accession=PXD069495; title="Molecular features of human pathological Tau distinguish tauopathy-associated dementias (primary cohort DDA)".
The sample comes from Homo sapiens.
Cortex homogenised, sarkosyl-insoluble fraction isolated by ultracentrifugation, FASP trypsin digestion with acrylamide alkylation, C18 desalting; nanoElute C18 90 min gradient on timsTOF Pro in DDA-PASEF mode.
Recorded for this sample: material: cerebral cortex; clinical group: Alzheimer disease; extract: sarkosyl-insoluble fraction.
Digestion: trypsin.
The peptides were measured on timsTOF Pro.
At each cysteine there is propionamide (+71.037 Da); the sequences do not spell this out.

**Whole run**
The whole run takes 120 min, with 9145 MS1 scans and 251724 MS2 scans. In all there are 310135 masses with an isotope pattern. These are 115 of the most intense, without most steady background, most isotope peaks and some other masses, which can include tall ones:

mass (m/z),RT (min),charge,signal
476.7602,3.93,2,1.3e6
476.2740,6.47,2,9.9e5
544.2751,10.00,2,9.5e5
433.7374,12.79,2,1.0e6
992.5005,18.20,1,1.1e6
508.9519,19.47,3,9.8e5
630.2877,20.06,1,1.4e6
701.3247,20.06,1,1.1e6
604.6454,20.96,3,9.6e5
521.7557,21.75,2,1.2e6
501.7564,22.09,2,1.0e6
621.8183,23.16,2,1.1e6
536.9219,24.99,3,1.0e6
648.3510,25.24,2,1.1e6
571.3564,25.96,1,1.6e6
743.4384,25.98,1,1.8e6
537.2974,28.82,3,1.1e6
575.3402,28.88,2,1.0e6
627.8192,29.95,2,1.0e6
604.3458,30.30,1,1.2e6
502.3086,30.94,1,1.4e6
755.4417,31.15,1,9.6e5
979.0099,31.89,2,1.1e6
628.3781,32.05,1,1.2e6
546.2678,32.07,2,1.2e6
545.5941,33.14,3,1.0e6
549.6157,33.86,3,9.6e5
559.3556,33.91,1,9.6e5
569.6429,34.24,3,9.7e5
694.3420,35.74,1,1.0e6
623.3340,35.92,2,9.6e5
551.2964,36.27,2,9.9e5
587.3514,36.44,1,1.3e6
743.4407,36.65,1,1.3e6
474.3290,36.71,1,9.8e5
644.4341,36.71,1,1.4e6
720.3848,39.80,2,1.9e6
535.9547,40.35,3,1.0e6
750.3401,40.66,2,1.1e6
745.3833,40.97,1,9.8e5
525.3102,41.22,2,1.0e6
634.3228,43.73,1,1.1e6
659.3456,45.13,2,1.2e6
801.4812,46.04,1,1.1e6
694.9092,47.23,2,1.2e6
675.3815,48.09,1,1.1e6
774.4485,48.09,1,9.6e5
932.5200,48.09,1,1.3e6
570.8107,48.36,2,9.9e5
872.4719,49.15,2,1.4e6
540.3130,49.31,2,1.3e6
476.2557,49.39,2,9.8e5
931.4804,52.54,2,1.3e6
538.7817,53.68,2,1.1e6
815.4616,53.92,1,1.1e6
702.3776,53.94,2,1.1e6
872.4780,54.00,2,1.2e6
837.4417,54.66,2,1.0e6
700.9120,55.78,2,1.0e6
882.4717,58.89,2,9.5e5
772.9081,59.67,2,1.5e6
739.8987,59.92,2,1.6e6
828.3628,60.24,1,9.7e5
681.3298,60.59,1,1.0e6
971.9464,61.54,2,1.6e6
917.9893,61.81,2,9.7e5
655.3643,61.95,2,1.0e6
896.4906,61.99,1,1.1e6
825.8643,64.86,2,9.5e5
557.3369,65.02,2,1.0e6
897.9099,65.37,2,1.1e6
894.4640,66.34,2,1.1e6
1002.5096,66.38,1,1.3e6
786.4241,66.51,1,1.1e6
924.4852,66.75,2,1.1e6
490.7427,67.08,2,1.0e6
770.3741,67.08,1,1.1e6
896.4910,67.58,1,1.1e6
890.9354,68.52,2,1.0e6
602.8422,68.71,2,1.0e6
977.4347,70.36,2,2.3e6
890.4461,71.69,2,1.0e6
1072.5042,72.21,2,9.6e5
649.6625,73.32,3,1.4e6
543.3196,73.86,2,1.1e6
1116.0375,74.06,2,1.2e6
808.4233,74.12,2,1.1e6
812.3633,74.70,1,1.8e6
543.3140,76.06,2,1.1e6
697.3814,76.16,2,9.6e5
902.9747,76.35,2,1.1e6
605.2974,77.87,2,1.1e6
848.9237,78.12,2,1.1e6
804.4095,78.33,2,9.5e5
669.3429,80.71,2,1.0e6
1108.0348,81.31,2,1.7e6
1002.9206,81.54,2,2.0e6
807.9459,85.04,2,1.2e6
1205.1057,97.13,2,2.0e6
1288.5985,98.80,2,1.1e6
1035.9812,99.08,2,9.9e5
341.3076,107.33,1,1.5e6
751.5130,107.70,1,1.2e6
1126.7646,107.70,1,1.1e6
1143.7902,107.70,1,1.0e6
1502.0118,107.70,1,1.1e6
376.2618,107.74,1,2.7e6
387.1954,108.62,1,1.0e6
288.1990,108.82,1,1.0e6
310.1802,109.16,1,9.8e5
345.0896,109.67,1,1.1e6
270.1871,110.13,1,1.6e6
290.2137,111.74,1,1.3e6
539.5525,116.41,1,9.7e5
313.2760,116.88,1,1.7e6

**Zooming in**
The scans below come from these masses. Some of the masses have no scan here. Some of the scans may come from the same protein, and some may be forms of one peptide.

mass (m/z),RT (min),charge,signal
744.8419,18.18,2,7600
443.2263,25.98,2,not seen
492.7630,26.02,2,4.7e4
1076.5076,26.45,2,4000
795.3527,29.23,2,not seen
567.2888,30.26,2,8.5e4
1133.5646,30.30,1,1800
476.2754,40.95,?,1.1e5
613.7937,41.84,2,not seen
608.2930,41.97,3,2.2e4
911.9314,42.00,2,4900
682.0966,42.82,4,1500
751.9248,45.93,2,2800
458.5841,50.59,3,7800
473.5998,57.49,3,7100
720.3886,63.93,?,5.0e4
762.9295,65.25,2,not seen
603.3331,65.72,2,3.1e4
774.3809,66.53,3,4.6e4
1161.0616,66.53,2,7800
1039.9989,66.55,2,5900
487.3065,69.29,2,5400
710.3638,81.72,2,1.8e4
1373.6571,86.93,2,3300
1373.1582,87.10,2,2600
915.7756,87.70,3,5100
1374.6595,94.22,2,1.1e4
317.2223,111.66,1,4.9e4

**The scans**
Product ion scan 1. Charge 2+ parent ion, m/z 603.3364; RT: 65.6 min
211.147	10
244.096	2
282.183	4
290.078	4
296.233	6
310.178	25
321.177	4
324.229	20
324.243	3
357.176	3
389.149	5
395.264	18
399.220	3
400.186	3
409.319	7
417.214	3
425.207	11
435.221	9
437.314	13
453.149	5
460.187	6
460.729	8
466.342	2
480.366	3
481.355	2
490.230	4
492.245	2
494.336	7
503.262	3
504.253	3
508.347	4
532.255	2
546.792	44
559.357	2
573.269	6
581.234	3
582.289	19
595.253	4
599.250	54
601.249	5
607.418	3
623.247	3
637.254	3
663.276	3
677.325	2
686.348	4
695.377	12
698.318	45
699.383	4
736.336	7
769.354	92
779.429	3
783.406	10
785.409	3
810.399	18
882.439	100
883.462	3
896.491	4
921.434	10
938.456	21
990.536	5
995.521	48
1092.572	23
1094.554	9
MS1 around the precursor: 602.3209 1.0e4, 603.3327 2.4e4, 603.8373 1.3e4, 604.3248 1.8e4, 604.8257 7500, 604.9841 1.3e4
Candidate: LPLLAVCDYK - 99%
Source protein: Plectin (PLEC, Q15149)
Peak identities:
y2: 310.178
y3: 425.207
y4: 599.250
y5: 698.318
y6: 769.354
y7: 882.439
y8: 995.521
y9: 1092.572
y9²⁺: 546.792
b2: 211.147
b3: 324.229
b4: 437.314
b5: 508.347
b6: 607.418
b8: 896.491
y4-H2O: 581.234
a3: 296.233
a4: 409.319
CD internal: 290.078
VCD internal: 389.149
PLLA internal: 395.264
AVCD internal: 460.187
PLLAV internal: 494.336
Further peaks fit a co-eluting peptide: LGVQDLFNSSK [z=2] - y3 321.177, y4 435.221, y5 582.289, y6 695.377, y7 810.399, y8 938.456, y10 1094.554

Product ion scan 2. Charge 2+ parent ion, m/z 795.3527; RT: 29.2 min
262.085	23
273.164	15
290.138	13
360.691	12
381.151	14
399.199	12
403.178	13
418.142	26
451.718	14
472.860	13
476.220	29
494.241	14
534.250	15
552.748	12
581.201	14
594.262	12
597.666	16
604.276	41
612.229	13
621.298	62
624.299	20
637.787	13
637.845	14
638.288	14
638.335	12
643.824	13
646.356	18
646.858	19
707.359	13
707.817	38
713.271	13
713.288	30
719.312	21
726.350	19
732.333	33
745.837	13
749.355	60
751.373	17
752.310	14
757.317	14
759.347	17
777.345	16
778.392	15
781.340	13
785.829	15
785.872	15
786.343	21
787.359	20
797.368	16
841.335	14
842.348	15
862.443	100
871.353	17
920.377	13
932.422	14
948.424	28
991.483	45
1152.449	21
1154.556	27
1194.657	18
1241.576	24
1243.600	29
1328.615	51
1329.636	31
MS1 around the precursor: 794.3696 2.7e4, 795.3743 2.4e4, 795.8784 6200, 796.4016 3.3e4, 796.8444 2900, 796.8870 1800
Candidate: SCSSYELQQQSMK - 99%
Source protein: Muscarinic acetylcholine receptor M3 (CHRM3, P20309)
Peak identities:
y5: 621.298
y6: 749.355
y7: 862.443
y8: 991.483
y9: 1154.556
y10: 1241.576
y11: 1328.615
b2: 262.085
b7: 841.335
y4-NH3: 476.220
y5-NH3: 604.276
y6-NH3: 732.333
b4-H2O: 418.142
b5-H2O: 581.201
p-H2O²⁺: 786.343
YELQ internal: 534.250

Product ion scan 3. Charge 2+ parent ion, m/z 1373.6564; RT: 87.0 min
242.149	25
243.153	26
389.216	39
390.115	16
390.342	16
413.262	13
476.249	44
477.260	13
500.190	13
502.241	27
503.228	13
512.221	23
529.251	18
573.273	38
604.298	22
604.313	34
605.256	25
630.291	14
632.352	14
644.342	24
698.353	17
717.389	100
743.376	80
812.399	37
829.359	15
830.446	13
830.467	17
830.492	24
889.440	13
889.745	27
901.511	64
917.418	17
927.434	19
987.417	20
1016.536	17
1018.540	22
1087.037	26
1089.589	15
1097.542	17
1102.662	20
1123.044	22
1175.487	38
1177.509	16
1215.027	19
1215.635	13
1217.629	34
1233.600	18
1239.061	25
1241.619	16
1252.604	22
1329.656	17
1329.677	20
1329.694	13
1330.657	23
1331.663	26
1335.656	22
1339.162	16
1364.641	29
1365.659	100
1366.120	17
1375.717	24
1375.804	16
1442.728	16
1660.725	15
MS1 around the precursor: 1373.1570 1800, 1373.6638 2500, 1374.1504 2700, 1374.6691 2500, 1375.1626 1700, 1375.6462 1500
Candidate: LQMEAGLCEEQLN[+0.9840]QADALLQSDVR - 70%; else LQMEAGLCEEQ[+0.9840]LNQADALLQSDVR - 15%; else LQMEAGLCEEQLNQADALLQSDVR at M+1 - 10%
Source protein: Plectin (PLEC, Q15149)
Peak identities (first sequence):
y3: 389.216
y4: 476.249
y5: 604.298
y6: 717.389
y7: 830.467
y8: 901.511
y9: 1016.536
y11: 1215.635
y12: 1330.657
y20²⁺: 1123.044
b2: 242.149
b4: 502.241
b5: 573.273
b6: 630.291
b7: 743.376
b8: 917.418
b10: 1175.487
p-H2O²⁺: 1364.641
y12 M+1: 1331.663

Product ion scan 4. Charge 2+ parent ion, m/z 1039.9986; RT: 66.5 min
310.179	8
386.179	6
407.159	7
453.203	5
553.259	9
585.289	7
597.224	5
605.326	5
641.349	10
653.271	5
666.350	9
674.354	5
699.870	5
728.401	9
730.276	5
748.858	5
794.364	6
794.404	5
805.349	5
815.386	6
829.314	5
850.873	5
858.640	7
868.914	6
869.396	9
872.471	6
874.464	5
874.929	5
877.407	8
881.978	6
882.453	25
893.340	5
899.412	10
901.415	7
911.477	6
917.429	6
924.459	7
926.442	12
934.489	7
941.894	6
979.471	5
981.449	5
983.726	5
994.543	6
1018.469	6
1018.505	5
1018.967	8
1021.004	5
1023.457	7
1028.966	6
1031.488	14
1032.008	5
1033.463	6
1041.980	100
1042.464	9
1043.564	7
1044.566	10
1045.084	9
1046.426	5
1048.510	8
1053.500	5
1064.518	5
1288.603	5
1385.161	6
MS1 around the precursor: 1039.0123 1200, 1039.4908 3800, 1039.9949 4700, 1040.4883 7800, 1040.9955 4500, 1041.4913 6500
Candidate: DLLQDAQDEKEQLNEYK - 85%
Source protein: Plectin (PLEC, Q15149)
Peak identities:
y2: 310.179
y4: 553.259
y5: 666.350
y6: 794.404
y14²⁺: 869.396
b5: 585.289
b8: 899.412
y15-NH3²⁺: 917.429
p-NH3²⁺: 1031.488

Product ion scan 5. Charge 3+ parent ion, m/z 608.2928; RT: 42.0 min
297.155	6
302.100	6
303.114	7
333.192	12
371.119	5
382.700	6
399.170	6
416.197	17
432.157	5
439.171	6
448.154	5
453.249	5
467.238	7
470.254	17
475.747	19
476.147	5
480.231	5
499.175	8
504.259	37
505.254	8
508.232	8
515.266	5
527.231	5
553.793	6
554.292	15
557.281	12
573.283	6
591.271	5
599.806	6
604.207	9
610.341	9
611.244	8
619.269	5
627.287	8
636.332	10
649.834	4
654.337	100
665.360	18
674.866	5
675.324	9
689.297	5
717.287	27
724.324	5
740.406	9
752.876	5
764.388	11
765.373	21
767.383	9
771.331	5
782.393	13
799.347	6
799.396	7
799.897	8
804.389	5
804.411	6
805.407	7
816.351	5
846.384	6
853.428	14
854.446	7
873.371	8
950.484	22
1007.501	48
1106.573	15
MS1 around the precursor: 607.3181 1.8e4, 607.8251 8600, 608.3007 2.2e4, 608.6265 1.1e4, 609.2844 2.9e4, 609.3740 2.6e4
Candidate: GDECQLVGPAQPSHWK - 99%
Source protein: Plectin (PLEC, Q15149)
Peak identities:
y2: 333.192
y3: 470.254
y4: 557.281
y5: 654.337
y6: 782.393
y7: 853.428
y8: 950.484
y8²⁺: 475.747
y9: 1007.501
y9²⁺: 504.259
y10: 1106.573
y10²⁺: 553.793
y11²⁺: 610.341
b3: 302.100
b4: 476.147
b5: 604.207
b6: 717.287
b7: 816.351
b8: 873.371
y5-H2O: 636.332
y6-H2O: 764.388
y6-NH3: 765.373
y6-H2O²⁺: 382.700
y8-NH3²⁺: 467.238
y12-H2O²⁺: 665.360
y13-NH3²⁺: 752.876
a6: 689.297
PAQ internal: 297.155
CQ internal: 303.114
CQL internal: 416.197
ECQ internal: 432.157
PSHW internal: 508.232
CQLV internal: 515.266

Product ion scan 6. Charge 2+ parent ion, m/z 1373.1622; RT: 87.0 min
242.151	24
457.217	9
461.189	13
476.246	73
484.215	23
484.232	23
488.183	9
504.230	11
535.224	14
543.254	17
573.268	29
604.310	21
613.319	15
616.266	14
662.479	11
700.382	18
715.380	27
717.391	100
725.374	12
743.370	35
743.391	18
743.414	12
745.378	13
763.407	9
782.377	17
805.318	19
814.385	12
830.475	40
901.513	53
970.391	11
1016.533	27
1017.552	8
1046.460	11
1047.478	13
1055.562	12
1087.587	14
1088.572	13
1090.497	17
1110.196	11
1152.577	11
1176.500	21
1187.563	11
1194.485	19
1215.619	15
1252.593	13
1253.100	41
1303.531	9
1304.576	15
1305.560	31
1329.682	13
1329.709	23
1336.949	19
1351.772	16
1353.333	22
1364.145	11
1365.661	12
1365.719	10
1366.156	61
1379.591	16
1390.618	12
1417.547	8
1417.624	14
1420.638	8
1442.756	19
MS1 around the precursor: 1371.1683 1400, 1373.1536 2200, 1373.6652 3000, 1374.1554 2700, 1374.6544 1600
Candidate: LQMEAGLCEEQLNQADALLQSDVR - 99%
Source protein: Plectin (PLEC, Q15149)
Peak identities:
y4: 476.246
y5: 604.310
y6: 717.391
y7: 830.475
y8: 901.513
y9: 1016.533
y10: 1087.587
y11: 1215.619
y12: 1329.682
y13: 1442.756
y22²⁺: 1252.593
b2: 242.151
b5: 573.268
b7: 743.370
b9: 1046.460
b4-H2O: 484.215
b7-H2O: 725.374
a7: 715.380
p-H2O²⁺: 1364.145

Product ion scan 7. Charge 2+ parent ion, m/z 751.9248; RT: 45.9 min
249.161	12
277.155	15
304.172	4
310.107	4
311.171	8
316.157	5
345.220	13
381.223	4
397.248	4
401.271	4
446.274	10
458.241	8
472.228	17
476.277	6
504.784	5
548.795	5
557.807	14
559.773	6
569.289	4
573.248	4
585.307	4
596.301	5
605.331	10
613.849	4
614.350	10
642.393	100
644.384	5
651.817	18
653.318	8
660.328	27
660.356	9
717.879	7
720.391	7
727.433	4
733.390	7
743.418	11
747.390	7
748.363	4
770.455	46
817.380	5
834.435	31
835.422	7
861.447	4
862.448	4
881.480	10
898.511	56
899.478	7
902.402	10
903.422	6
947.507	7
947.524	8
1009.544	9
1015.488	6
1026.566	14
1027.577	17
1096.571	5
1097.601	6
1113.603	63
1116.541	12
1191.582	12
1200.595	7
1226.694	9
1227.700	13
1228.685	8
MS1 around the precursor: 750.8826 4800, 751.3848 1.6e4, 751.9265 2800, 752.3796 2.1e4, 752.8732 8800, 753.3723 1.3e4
Candidate: LYISQQQPVTVAR - 99%
Source protein: FK506-binding protein 15 (FKBP15, Q5T1M5)
Peak identities:
y4: 446.274
y6: 642.393
y7: 770.455
y8: 898.511
y9: 1026.566
y10: 1113.603
y11: 1226.694
y11²⁺: 613.849
b2: 277.155
b5: 605.331
b6: 733.390
b7: 861.447
y8-NH3: 881.480
y9-NH3: 1009.544
y9-H2O²⁺: 504.784
y10-NH3: 1096.571
y10-NH3²⁺: 548.795
a2: 249.161
p-NH3²⁺: 743.418
PVTV internal: 397.248
b7 M+1: 862.448
y9 M+1: 1027.577
y11 M+1: 1227.700

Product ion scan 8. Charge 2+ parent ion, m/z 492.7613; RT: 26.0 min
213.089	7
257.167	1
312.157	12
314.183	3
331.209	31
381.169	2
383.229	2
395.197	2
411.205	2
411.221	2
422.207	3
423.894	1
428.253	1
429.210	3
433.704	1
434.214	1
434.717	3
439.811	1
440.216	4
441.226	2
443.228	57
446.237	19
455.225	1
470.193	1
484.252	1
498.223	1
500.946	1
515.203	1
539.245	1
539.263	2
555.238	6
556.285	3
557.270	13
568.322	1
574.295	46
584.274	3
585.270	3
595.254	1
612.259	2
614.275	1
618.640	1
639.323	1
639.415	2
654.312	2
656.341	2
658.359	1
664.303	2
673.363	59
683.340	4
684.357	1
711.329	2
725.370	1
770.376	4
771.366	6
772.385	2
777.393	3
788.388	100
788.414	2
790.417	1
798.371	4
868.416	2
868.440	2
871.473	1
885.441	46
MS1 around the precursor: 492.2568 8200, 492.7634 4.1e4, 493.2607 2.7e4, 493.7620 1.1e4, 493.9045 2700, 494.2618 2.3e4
Candidate: VPDVQDGVR - 99%
Source protein: Plectin (PLEC, Q15149)
Peak identities:
y3: 331.209
y4: 446.237
y5: 574.295
y6: 673.363
y7: 788.388
y8: 885.441
y8²⁺: 443.228
b3: 312.157
b4: 411.221
b6: 654.312
b7: 711.329
y3-NH3: 314.183
y4-NH3: 429.210
y5-H2O: 556.285
y5-NH3: 557.270
y6-NH3: 656.341
y7-H2O: 770.376
y7-NH3: 771.366
y8-NH3: 868.416
y8-H2O²⁺: 434.214
y8-NH3²⁺: 434.717
a4: 383.229
a7: 683.340
p-NH3²⁺: 484.252
PD internal: 213.089
PDVQ internal: 440.216
PDVQD internal: 555.238
PDVQDG internal: 612.259

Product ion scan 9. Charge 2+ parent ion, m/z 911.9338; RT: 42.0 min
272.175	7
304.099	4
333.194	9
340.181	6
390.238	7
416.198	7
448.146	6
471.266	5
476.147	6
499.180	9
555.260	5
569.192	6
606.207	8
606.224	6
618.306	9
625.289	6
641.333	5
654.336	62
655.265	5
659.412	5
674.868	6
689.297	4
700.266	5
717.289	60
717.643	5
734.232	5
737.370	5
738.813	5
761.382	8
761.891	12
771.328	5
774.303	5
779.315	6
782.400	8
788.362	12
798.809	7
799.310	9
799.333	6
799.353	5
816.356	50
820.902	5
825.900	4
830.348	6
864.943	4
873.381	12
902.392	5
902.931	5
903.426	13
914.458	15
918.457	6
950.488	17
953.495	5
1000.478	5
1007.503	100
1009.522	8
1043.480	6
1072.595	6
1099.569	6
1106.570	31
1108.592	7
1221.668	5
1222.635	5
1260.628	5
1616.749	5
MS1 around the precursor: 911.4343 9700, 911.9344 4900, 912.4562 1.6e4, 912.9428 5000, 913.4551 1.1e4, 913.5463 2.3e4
The same neutral mass as scan 5, at another charge and at about the same time. The peaks in common include that scan's b7, b8, y2, y5, y6, y8, y9 and y10.
Candidate: GDECQLVGPAQPSHWK - 99%
Source protein: Plectin (PLEC, Q15149)
Peak identities:
y2: 333.194
y5: 654.336
y6: 782.400
y8: 950.488
y9: 1007.503
y10: 1106.570
y13²⁺: 761.382
y14²⁺: 825.900
b4: 476.147
b6: 717.289
b7: 816.356
b8: 873.381
b6-NH3: 700.266
b7-NH3: 799.333
b15-NH3²⁺: 830.348
a6: 689.297
a7: 788.362
p-H2O²⁺: 902.931
p-NH3²⁺: 903.426
EC internal: 304.099
CQL internal: 416.198

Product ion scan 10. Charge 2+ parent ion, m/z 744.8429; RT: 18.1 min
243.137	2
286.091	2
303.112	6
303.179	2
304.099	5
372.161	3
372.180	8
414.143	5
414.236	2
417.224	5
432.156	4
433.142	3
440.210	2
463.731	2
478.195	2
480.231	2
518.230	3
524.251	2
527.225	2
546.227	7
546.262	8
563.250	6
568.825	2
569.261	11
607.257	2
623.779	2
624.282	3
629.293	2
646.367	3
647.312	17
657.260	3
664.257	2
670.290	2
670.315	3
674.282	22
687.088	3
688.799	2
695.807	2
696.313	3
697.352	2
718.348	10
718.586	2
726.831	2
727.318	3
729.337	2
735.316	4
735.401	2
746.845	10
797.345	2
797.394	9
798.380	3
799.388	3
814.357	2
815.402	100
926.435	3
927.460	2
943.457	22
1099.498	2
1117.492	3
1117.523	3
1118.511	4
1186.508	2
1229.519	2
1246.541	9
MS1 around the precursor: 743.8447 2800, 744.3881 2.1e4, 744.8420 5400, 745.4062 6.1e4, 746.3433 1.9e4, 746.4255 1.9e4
Candidate: LEECQPATENQR - 99%
Source protein: Rho GTPase-activating protein 23 (ARHGAP23, Q9P227)
Peak identities:
y2: 303.179
y3: 417.224
y4: 546.262
y5: 647.312
y6: 718.348
y7: 815.402
y8: 943.457
y9: 1117.492
y10: 1246.541
y10²⁺: 623.779
b2: 243.137
b3: 372.180
b4: 546.227
b5: 674.282
b10: 1186.508
y5-H2O: 629.293
y7-H2O: 797.394
y7-NH3: 798.380
y8-NH3: 926.435
y9-H2O: 1099.498
y10-NH3: 1229.519
b5-NH3: 657.260
a4: 518.230
CQ internal: 303.112
EC internal: 304.099
ECQ-H2O internal: 414.143
ECQ internal: 432.156
EEC internal: 433.142
y10²⁺ M+1: 624.282

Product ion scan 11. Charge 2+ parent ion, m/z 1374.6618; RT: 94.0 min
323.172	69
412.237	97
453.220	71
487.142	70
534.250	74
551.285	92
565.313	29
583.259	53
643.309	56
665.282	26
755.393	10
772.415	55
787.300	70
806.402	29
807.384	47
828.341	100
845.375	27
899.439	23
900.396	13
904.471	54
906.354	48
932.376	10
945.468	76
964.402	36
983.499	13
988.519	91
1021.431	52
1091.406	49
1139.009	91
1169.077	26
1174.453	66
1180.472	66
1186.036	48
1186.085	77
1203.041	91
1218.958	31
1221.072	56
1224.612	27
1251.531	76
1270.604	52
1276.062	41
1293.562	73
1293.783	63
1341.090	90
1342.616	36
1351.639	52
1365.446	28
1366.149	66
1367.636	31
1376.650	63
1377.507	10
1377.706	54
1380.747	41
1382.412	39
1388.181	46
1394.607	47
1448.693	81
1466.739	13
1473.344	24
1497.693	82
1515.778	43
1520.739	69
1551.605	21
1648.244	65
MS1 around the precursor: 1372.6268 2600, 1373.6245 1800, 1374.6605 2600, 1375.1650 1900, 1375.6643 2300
Candidate: not identified

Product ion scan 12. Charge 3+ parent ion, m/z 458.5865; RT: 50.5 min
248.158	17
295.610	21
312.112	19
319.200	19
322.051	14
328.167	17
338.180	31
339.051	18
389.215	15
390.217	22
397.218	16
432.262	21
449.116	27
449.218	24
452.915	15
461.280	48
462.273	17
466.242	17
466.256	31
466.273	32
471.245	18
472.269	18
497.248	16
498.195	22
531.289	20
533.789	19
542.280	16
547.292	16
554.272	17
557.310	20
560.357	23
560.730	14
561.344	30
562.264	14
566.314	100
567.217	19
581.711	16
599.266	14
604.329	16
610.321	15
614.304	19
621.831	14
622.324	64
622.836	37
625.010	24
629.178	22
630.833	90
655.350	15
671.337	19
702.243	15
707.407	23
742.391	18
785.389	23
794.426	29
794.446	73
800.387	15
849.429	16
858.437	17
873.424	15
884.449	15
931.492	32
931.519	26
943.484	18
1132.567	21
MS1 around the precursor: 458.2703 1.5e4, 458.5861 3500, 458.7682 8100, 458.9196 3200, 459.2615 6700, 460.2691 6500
Candidate: LESLHSFVAAATK - 99%
Source protein: Plectin (PLEC, Q15149)
Peak identities:
y2: 248.158
y3: 319.200
y5: 461.280
y7: 707.407
y8: 794.446
y9: 931.492
y9²⁺: 466.256
y11²⁺: 566.314
y12²⁺: 630.833
y8-NH3²⁺: 389.215
y11-H2O²⁺: 557.310
y12-H2O²⁺: 621.831
y12-NH3²⁺: 622.324
p-NH3³⁺: 452.915

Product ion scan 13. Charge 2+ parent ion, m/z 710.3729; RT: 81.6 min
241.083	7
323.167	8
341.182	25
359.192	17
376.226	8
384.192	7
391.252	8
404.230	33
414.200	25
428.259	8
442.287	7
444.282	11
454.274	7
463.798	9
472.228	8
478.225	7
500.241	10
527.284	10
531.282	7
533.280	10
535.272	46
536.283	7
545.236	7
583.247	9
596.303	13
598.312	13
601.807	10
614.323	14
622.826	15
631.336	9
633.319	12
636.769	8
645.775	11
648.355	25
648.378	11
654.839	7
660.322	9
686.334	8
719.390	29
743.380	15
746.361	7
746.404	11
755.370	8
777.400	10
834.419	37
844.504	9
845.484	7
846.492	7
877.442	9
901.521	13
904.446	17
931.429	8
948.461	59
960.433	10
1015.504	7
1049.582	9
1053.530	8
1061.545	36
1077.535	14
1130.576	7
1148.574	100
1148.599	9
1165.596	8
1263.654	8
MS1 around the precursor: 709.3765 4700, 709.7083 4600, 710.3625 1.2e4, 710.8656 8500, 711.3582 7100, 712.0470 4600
Candidate: SAISLNDALMWAK - 99%
Source protein: WD repeat-containing protein 17 (WDR17, Q8IZU2)
Peak identities:
y3: 404.230
y4: 535.272
y5: 648.355
y6: 719.390
y7: 834.419
y8: 948.461
y9: 1061.545
y9²⁺: 531.282
y10: 1148.574
y11²⁺: 631.336
b4: 359.192
y8-NH3: 931.429
y10-H2O: 1130.576
y11-NH3²⁺: 622.826
b4-H2O: 341.182
LNDA internal: 414.200

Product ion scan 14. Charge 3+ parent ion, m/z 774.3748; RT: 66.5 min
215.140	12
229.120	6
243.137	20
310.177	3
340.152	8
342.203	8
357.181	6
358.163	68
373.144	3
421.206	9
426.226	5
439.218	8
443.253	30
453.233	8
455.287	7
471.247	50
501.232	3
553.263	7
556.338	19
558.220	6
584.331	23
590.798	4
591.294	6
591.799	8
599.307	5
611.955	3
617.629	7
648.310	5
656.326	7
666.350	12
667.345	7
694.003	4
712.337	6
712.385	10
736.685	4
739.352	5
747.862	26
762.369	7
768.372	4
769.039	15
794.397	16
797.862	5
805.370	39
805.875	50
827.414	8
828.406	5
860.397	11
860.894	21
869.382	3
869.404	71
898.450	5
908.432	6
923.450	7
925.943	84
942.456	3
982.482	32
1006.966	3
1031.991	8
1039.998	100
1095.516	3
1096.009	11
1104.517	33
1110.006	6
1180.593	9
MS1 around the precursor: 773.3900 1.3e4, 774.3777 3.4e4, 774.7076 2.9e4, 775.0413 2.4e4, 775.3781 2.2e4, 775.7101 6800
Relative to scan 4, the neutral mass is about 242.12 Da heavier. The two peak together, so the shorter may have broken off the longer in the ion source. Recurring here: that scan's y2, y4, y5, y6 and y14²⁺. Shifted by that mass: that scan's b5 to 827.414 (b7 here).
Candidate: LEDLLQDAQDEKEQLNEYK - 99%
Source protein: Plectin (PLEC, Q15149)
Peak identities:
y2: 310.177
y3: 439.218
y4: 553.263
y5: 666.350
y6: 794.397
y7: 923.450
y9: 1180.593
y9²⁺: 590.798
y10²⁺: 648.310
y11²⁺: 712.337
y12²⁺: 747.862
y13²⁺: 805.370
y14²⁺: 869.404
y15²⁺: 925.943
y16²⁺: 982.482
y17²⁺: 1039.998
y18²⁺: 1104.517
y18³⁺: 736.685
b2: 243.137
b3: 358.163
b4: 471.247
b5: 584.331
b6: 712.385
b7: 827.414
b8: 898.450
b14²⁺: 828.406
y3-H2O: 421.206
y12-NH3²⁺: 739.352
y14-H2O²⁺: 860.397
y14-NH3²⁺: 860.894
y18-H2O²⁺: 1095.516
y18-NH3²⁺: 1096.009
b3-H2O: 340.152
b4-H2O: 453.233
a2: 215.140
a4: 443.253
a5: 556.338
p-H2O³⁺: 768.372
DL internal: 229.120
DLL internal: 342.203
QDEK internal: 501.232
y13²⁺ M+1: 805.875

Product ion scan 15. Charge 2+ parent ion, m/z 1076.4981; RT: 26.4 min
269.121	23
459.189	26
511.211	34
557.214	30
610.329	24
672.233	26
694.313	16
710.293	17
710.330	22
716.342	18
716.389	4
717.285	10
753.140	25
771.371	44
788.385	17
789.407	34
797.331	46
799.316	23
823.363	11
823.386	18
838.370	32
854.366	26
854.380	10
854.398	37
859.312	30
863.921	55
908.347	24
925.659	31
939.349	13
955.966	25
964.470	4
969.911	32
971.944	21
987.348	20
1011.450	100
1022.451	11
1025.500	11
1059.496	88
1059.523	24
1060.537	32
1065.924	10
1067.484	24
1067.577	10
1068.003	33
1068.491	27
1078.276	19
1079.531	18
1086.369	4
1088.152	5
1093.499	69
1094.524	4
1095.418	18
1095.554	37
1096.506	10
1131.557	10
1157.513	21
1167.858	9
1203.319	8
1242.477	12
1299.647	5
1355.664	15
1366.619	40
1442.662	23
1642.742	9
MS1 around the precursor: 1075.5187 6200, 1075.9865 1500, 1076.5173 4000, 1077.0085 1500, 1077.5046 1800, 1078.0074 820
Candidate: AGGGGAGGPGASGPAAPSSPSSPSSAR - 60%
Source protein: Ubiquitin carboxyl-terminal hydrolase 31 (USP31, Q70CQ4), if the peptide is right
Peak identities:
y8: 788.385
y11: 1059.496
y15: 1355.664
y16: 1442.662
b11: 710.330
b13: 854.380
b15: 1022.451
b16: 1093.499
y8-NH3: 771.371
y20-NH3²⁺: 854.398
p-H2O²⁺: 1067.484
p-NH3²⁺: 1068.003
GGPG internal: 269.121

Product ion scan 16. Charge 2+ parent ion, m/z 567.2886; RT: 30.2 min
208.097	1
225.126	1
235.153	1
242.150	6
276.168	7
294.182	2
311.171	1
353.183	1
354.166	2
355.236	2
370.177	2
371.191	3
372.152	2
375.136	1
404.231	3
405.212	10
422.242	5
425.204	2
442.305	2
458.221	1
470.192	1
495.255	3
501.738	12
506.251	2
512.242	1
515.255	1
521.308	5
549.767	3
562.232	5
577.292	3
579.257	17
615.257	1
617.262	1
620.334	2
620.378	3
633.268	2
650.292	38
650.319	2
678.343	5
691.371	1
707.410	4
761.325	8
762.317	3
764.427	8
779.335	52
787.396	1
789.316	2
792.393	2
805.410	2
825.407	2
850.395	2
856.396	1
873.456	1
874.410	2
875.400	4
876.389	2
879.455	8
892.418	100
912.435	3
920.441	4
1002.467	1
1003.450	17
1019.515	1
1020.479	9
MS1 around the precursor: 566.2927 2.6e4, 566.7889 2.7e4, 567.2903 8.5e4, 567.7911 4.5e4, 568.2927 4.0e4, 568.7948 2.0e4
Candidate: LQLEACETR - 99%
Source protein: Plectin (PLEC, Q15149)
Peak identities:
y2: 276.168
y3: 405.212
y4: 579.257
y5: 650.292
y6: 779.335
y7: 892.418
y8: 1020.479
b2: 242.150
b3: 355.236
y4-NH3: 562.232
y5-NH3: 633.268
y6-H2O: 761.325
y6-NH3: 762.317
y7-H2O: 874.410
y7-NH3: 875.400
y8-H2O: 1002.467
y8-NH3: 1003.450
y8-H2O²⁺: 501.738
b2-NH3: 225.126
QLE-H2O internal: 353.183
QLE internal: 371.191
EAC internal: 375.136

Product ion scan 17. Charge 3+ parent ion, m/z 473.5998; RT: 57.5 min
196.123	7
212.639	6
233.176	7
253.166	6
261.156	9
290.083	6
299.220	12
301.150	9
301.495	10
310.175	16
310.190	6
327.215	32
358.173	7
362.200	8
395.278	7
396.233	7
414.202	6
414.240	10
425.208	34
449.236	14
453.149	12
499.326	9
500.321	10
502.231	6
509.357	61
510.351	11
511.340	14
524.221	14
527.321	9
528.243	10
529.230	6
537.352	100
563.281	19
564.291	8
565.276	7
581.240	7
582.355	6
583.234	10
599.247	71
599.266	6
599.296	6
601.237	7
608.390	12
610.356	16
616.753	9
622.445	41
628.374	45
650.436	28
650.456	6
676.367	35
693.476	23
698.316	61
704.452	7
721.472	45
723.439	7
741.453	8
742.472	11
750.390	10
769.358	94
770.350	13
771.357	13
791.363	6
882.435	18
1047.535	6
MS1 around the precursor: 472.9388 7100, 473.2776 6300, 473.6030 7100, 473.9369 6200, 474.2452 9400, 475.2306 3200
Compared with scan 1, this peptide measures about 213.12 Da heavier. The peaks in common include scan 1's y2, y3, y4, y5, y6 and y7. Shifted by that mass: scan 1's b3 to 537.352 (b5 here), b4 to 650.436 (b6 here), b5 to 721.472 (b7 here).
Candidate: GRLPLLAVCDYK - 99%
Source protein: Plectin (PLEC, Q15149)
Peak identities:
y2: 310.175
y3: 425.208
y4: 599.247
y5: 698.316
y6: 769.358
y7: 882.435
b3: 327.215
b4²⁺: 212.639
b5: 537.352
b6: 650.436
b7: 721.472
y4-H2O: 581.240
b3-NH3: 310.190
b7-NH3: 704.452
a3: 299.220
a5: 509.357
a6: 622.445
a7: 693.476
CD internal: 290.083
Further peaks fit a co-eluting peptide: KGDILTLLNSTNK [z=3] - y2 261.156, b3 301.150, y4 449.236, b5 527.321, y5 563.281, y6 676.367, b7 741.453

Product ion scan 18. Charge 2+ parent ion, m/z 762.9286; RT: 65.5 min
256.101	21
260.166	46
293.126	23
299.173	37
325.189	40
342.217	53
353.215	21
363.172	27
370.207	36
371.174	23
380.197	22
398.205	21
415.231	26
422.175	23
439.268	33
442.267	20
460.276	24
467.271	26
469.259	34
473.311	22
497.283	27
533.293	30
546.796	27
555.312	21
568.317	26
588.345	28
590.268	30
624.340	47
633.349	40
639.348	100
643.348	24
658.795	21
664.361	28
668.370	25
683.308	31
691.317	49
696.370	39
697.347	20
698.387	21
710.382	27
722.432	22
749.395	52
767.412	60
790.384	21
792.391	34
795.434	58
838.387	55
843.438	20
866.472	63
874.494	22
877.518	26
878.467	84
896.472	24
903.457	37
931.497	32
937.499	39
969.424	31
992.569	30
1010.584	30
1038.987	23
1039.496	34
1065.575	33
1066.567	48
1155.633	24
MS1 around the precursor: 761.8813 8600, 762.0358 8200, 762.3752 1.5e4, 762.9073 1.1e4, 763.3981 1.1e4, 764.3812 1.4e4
Candidate: AGVAAPATQVAQVTLQ - 90%
Source protein: Plectin (PLEC, Q15149)
Peak identities:
y4: 460.276
y5: 588.345
y11: 1155.633
b4: 299.173
b5: 370.207
b8: 639.348
b9: 767.412
b10: 866.472
b11: 937.499
b12: 1065.575
y4-H2O: 442.267
b9-H2O: 749.395
a5: 342.217
PATQ internal: 398.205

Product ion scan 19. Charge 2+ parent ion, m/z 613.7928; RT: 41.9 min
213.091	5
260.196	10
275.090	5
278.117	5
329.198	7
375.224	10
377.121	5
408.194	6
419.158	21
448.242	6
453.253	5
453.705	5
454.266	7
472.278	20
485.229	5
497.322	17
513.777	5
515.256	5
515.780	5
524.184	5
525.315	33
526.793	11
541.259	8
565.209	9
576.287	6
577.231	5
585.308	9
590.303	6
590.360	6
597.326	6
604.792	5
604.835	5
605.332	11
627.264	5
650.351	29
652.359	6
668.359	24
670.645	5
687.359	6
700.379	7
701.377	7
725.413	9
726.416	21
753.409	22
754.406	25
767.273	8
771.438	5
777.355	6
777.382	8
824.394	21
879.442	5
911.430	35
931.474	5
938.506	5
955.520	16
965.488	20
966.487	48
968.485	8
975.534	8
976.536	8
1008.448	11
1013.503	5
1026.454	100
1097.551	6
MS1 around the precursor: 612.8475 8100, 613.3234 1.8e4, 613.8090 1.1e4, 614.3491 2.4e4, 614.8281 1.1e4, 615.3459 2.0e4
Candidate: TVDSCFQDLK - 99%
Source protein: Leucine zipper transcription factor-like protein 1 (LZTFL1, Q9NQ48)
Peak identities:
y2: 260.196
y3: 375.224
y5: 650.351
y6: 824.394
y7: 911.430
y8: 1026.454
b5: 577.231
y8-H2O: 1008.448
p-H2O²⁺: 604.792
DSCF internal: 524.184
CFQD internal: 565.209

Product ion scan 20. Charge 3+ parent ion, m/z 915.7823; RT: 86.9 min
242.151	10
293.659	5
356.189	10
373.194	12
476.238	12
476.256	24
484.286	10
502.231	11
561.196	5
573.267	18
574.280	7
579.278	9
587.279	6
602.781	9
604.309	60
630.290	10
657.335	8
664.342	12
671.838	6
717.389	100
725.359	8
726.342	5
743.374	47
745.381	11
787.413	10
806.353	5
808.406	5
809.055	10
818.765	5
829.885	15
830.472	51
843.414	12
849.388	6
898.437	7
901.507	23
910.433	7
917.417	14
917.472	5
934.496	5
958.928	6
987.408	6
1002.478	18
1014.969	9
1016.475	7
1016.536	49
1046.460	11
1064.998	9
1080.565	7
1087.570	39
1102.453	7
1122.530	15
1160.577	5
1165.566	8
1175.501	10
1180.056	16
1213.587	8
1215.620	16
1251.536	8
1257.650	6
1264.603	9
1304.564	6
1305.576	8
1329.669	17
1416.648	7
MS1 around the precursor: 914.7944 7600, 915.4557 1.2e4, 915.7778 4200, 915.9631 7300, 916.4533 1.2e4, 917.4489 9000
The same neutral mass as scan 6, at another charge and at about the same time. Shared peaks include scan 6's y5, y6, y7, y8, y9, y10, y11 and y12.
Candidate: LQMEAGLCEEQLNQADALLQSDVR - 99%
Source protein: Plectin (PLEC, Q15149)
Peak identities:
y4: 476.238
y5: 604.309
y6: 717.389
y7: 830.472
y8: 901.507
y9: 1016.536
y10: 1087.570
y11: 1215.620
y12: 1329.669
y20²⁺: 1122.530
b2: 242.151
b3: 373.194
b4: 502.231
b5: 573.267
b6: 630.290
b7: 743.374
b8: 917.417
b9: 1046.460
b10: 1175.501
b12: 1416.648
y5-NH3: 587.279
b7-H2O: 725.359
b7-NH3: 726.342
QLN internal: 356.189
CEEQ internal: 561.196

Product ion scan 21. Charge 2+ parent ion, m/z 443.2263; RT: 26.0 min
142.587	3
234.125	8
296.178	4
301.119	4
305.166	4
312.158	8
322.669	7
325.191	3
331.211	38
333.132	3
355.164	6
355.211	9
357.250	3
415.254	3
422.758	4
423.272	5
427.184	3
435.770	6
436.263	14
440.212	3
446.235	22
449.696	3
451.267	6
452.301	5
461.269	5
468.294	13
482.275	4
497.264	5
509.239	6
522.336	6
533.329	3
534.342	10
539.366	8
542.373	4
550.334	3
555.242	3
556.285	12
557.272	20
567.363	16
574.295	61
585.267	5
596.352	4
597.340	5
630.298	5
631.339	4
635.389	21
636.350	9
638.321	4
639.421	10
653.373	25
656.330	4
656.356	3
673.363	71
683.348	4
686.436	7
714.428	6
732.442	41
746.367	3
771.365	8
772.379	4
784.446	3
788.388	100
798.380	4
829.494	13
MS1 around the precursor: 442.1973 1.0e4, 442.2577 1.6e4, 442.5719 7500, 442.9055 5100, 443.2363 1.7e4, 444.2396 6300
Against scan 8, the neutral mass is about 99.07 Da lighter. The peaks in common include scan 8's y3, y4, y5, y6 and y7. Moved by the same mass: that scan's b4 to 312.158 (b3 here), b6 to 555.242 (b5 here).
Candidate: PDVQDGVR - 99%
Source protein: Plectin (PLEC, Q15149)
Peak identities:
y3: 331.211
y4: 446.235
y5: 574.295
y6: 673.363
y7: 788.388
b3: 312.158
b4: 440.212
b5: 555.242
y5-H2O: 556.285
y5-NH3: 557.272
y6-NH3: 656.330
y7-NH3: 771.365

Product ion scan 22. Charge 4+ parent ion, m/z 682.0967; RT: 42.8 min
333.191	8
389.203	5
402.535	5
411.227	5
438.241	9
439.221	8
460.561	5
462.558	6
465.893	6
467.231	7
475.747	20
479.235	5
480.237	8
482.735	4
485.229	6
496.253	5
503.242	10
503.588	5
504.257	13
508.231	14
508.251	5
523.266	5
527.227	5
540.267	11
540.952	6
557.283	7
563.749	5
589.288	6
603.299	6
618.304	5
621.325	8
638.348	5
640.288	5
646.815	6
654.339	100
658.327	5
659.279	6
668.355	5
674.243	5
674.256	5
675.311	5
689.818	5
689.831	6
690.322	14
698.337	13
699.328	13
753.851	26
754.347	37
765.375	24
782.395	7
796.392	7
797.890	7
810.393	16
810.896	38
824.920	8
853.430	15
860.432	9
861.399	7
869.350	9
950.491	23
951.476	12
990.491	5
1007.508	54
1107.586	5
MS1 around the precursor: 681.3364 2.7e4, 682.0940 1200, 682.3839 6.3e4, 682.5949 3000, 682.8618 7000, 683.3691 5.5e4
Relative to scan 5, the neutral mass is about 902.50 Da heavier. Recurring here: that scan's y4, y5, y6, y7, y8, y8²⁺, y9 and y9²⁺.
Candidate: QVEVT[-18.0106]VHKGDECQLVGPAQPSHWK - 60%; else QVEVTVHKGD[-18.0106]ECQLVGPAQPSHWK - 10%; else QVEVTVHKGDE[-18.0106]CQLVGPAQPSHWK - 10%; else QVE[-18.0106]VTVHKGDECQLVGPAQPSHWK - 5%
Source protein: Plectin (PLEC, Q15149)
Peak identities (first sequence):
y2: 333.191
y4: 557.283
y5: 654.339
y6: 782.395
y7: 853.430
y8: 950.491
y8²⁺: 475.747
y9: 1007.508
y9²⁺: 504.257
y15³⁺: 589.288
b6: 638.348
b12²⁺: 689.831
b13²⁺: 753.851
b14²⁺: 810.393
b23³⁺: 860.432
y4-NH3: 540.267
y6-NH3: 765.375
y8-NH3²⁺: 467.231
y9-NH3: 990.491
b4-H2O: 438.241
b4-NH3: 439.221
b6-NH3: 621.325
VEVT[-18.0106] internal: 411.227
PSHW internal: 508.231
PAQPSH internal: 618.304
b13²⁺ M+1: 754.347

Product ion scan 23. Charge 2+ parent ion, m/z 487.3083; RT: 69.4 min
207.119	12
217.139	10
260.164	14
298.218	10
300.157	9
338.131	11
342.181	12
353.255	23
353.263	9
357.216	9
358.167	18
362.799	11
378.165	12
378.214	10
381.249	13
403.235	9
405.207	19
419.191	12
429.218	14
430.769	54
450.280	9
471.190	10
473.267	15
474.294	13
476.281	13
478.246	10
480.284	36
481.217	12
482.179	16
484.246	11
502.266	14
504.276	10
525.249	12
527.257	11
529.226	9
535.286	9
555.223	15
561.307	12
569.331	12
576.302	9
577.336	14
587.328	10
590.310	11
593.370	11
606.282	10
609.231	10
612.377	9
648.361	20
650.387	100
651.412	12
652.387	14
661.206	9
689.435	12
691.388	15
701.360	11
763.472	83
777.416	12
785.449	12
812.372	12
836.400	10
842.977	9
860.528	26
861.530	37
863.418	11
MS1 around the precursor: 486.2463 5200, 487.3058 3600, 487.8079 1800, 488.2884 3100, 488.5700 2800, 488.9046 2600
Candidate: LPIGISFVK - 99%
Source protein: WD repeat-containing protein 17 (WDR17, Q8IZU2)
Peak identities:
y4: 480.284
y5: 593.370
y6: 650.387
y7: 763.472
y8: 860.528
y8²⁺: 430.769
b4: 381.249
a4: 353.255

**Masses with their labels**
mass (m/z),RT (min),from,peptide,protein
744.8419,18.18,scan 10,LEECQPATENQR,ARHGAP23
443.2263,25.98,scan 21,PDVQDGVR,PLEC
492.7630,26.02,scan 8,VPDVQDGVR,PLEC
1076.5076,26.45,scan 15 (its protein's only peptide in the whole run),AGGGGAGGPGASGPAAPSSPSSPSSAR (uncertain),"USP31, if the peptide is right (rests on one peptide)"
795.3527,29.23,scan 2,SCSSYELQQQSMK,CHRM3
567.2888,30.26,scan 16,LQLEACETR,PLEC
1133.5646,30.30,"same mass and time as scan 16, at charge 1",LQLEACETR,PLEC
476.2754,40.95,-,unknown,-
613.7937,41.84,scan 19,TVDSCFQDLK,LZTFL1
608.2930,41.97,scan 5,GDECQLVGPAQPSHWK,PLEC
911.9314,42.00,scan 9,GDECQLVGPAQPSHWK,PLEC
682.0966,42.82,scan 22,QVEVT[-18.0106]VHKGDECQLVGPAQPSHWK (site uncertain),PLEC
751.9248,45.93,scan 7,LYISQQQPVTVAR,FKBP15
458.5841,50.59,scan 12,LESLHSFVAAATK,PLEC
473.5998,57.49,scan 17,GRLPLLAVCDYK,PLEC
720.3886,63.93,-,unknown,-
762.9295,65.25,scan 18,AGVAAPATQVAQVTLQ,PLEC
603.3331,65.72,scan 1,LPLLAVCDYK,PLEC
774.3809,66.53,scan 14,LEDLLQDAQDEKEQLNEYK,PLEC
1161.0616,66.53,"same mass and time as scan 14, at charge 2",LEDLLQDAQDEKEQLNEYK,PLEC
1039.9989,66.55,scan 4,DLLQDAQDEKEQLNEYK,PLEC
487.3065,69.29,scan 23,LPIGISFVK,WDR17
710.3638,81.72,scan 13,SAISLNDALMWAK,WDR17
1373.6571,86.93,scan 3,LQMEAGLCEEQLN[+0.9840]QADALLQSDVR (modification uncertain),PLEC
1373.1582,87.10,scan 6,LQMEAGLCEEQLNQADALLQSDVR,PLEC
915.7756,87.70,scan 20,LQMEAGLCEEQLNQADALLQSDVR,PLEC
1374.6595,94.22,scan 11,unknown,-
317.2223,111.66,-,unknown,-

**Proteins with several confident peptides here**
- Scans 1, 3, 4, 5, 6, 8, 9, 12, 14, 16, 17, 18, 20, 21 and 22: 12 peptides of Plectin (PLEC, Q15149). These scans cover residues 402-410, 538-561, 631-646, 752-764, 897-915, 942-977 and 1131-1139 of its 4684 residues.
- Scans 13 and 23: 2 peptides of WD repeat-containing protein 17 (WDR17, Q8IZU2). These scans cover residues 1112-1120 and 1294-1306 of its 1322 residues.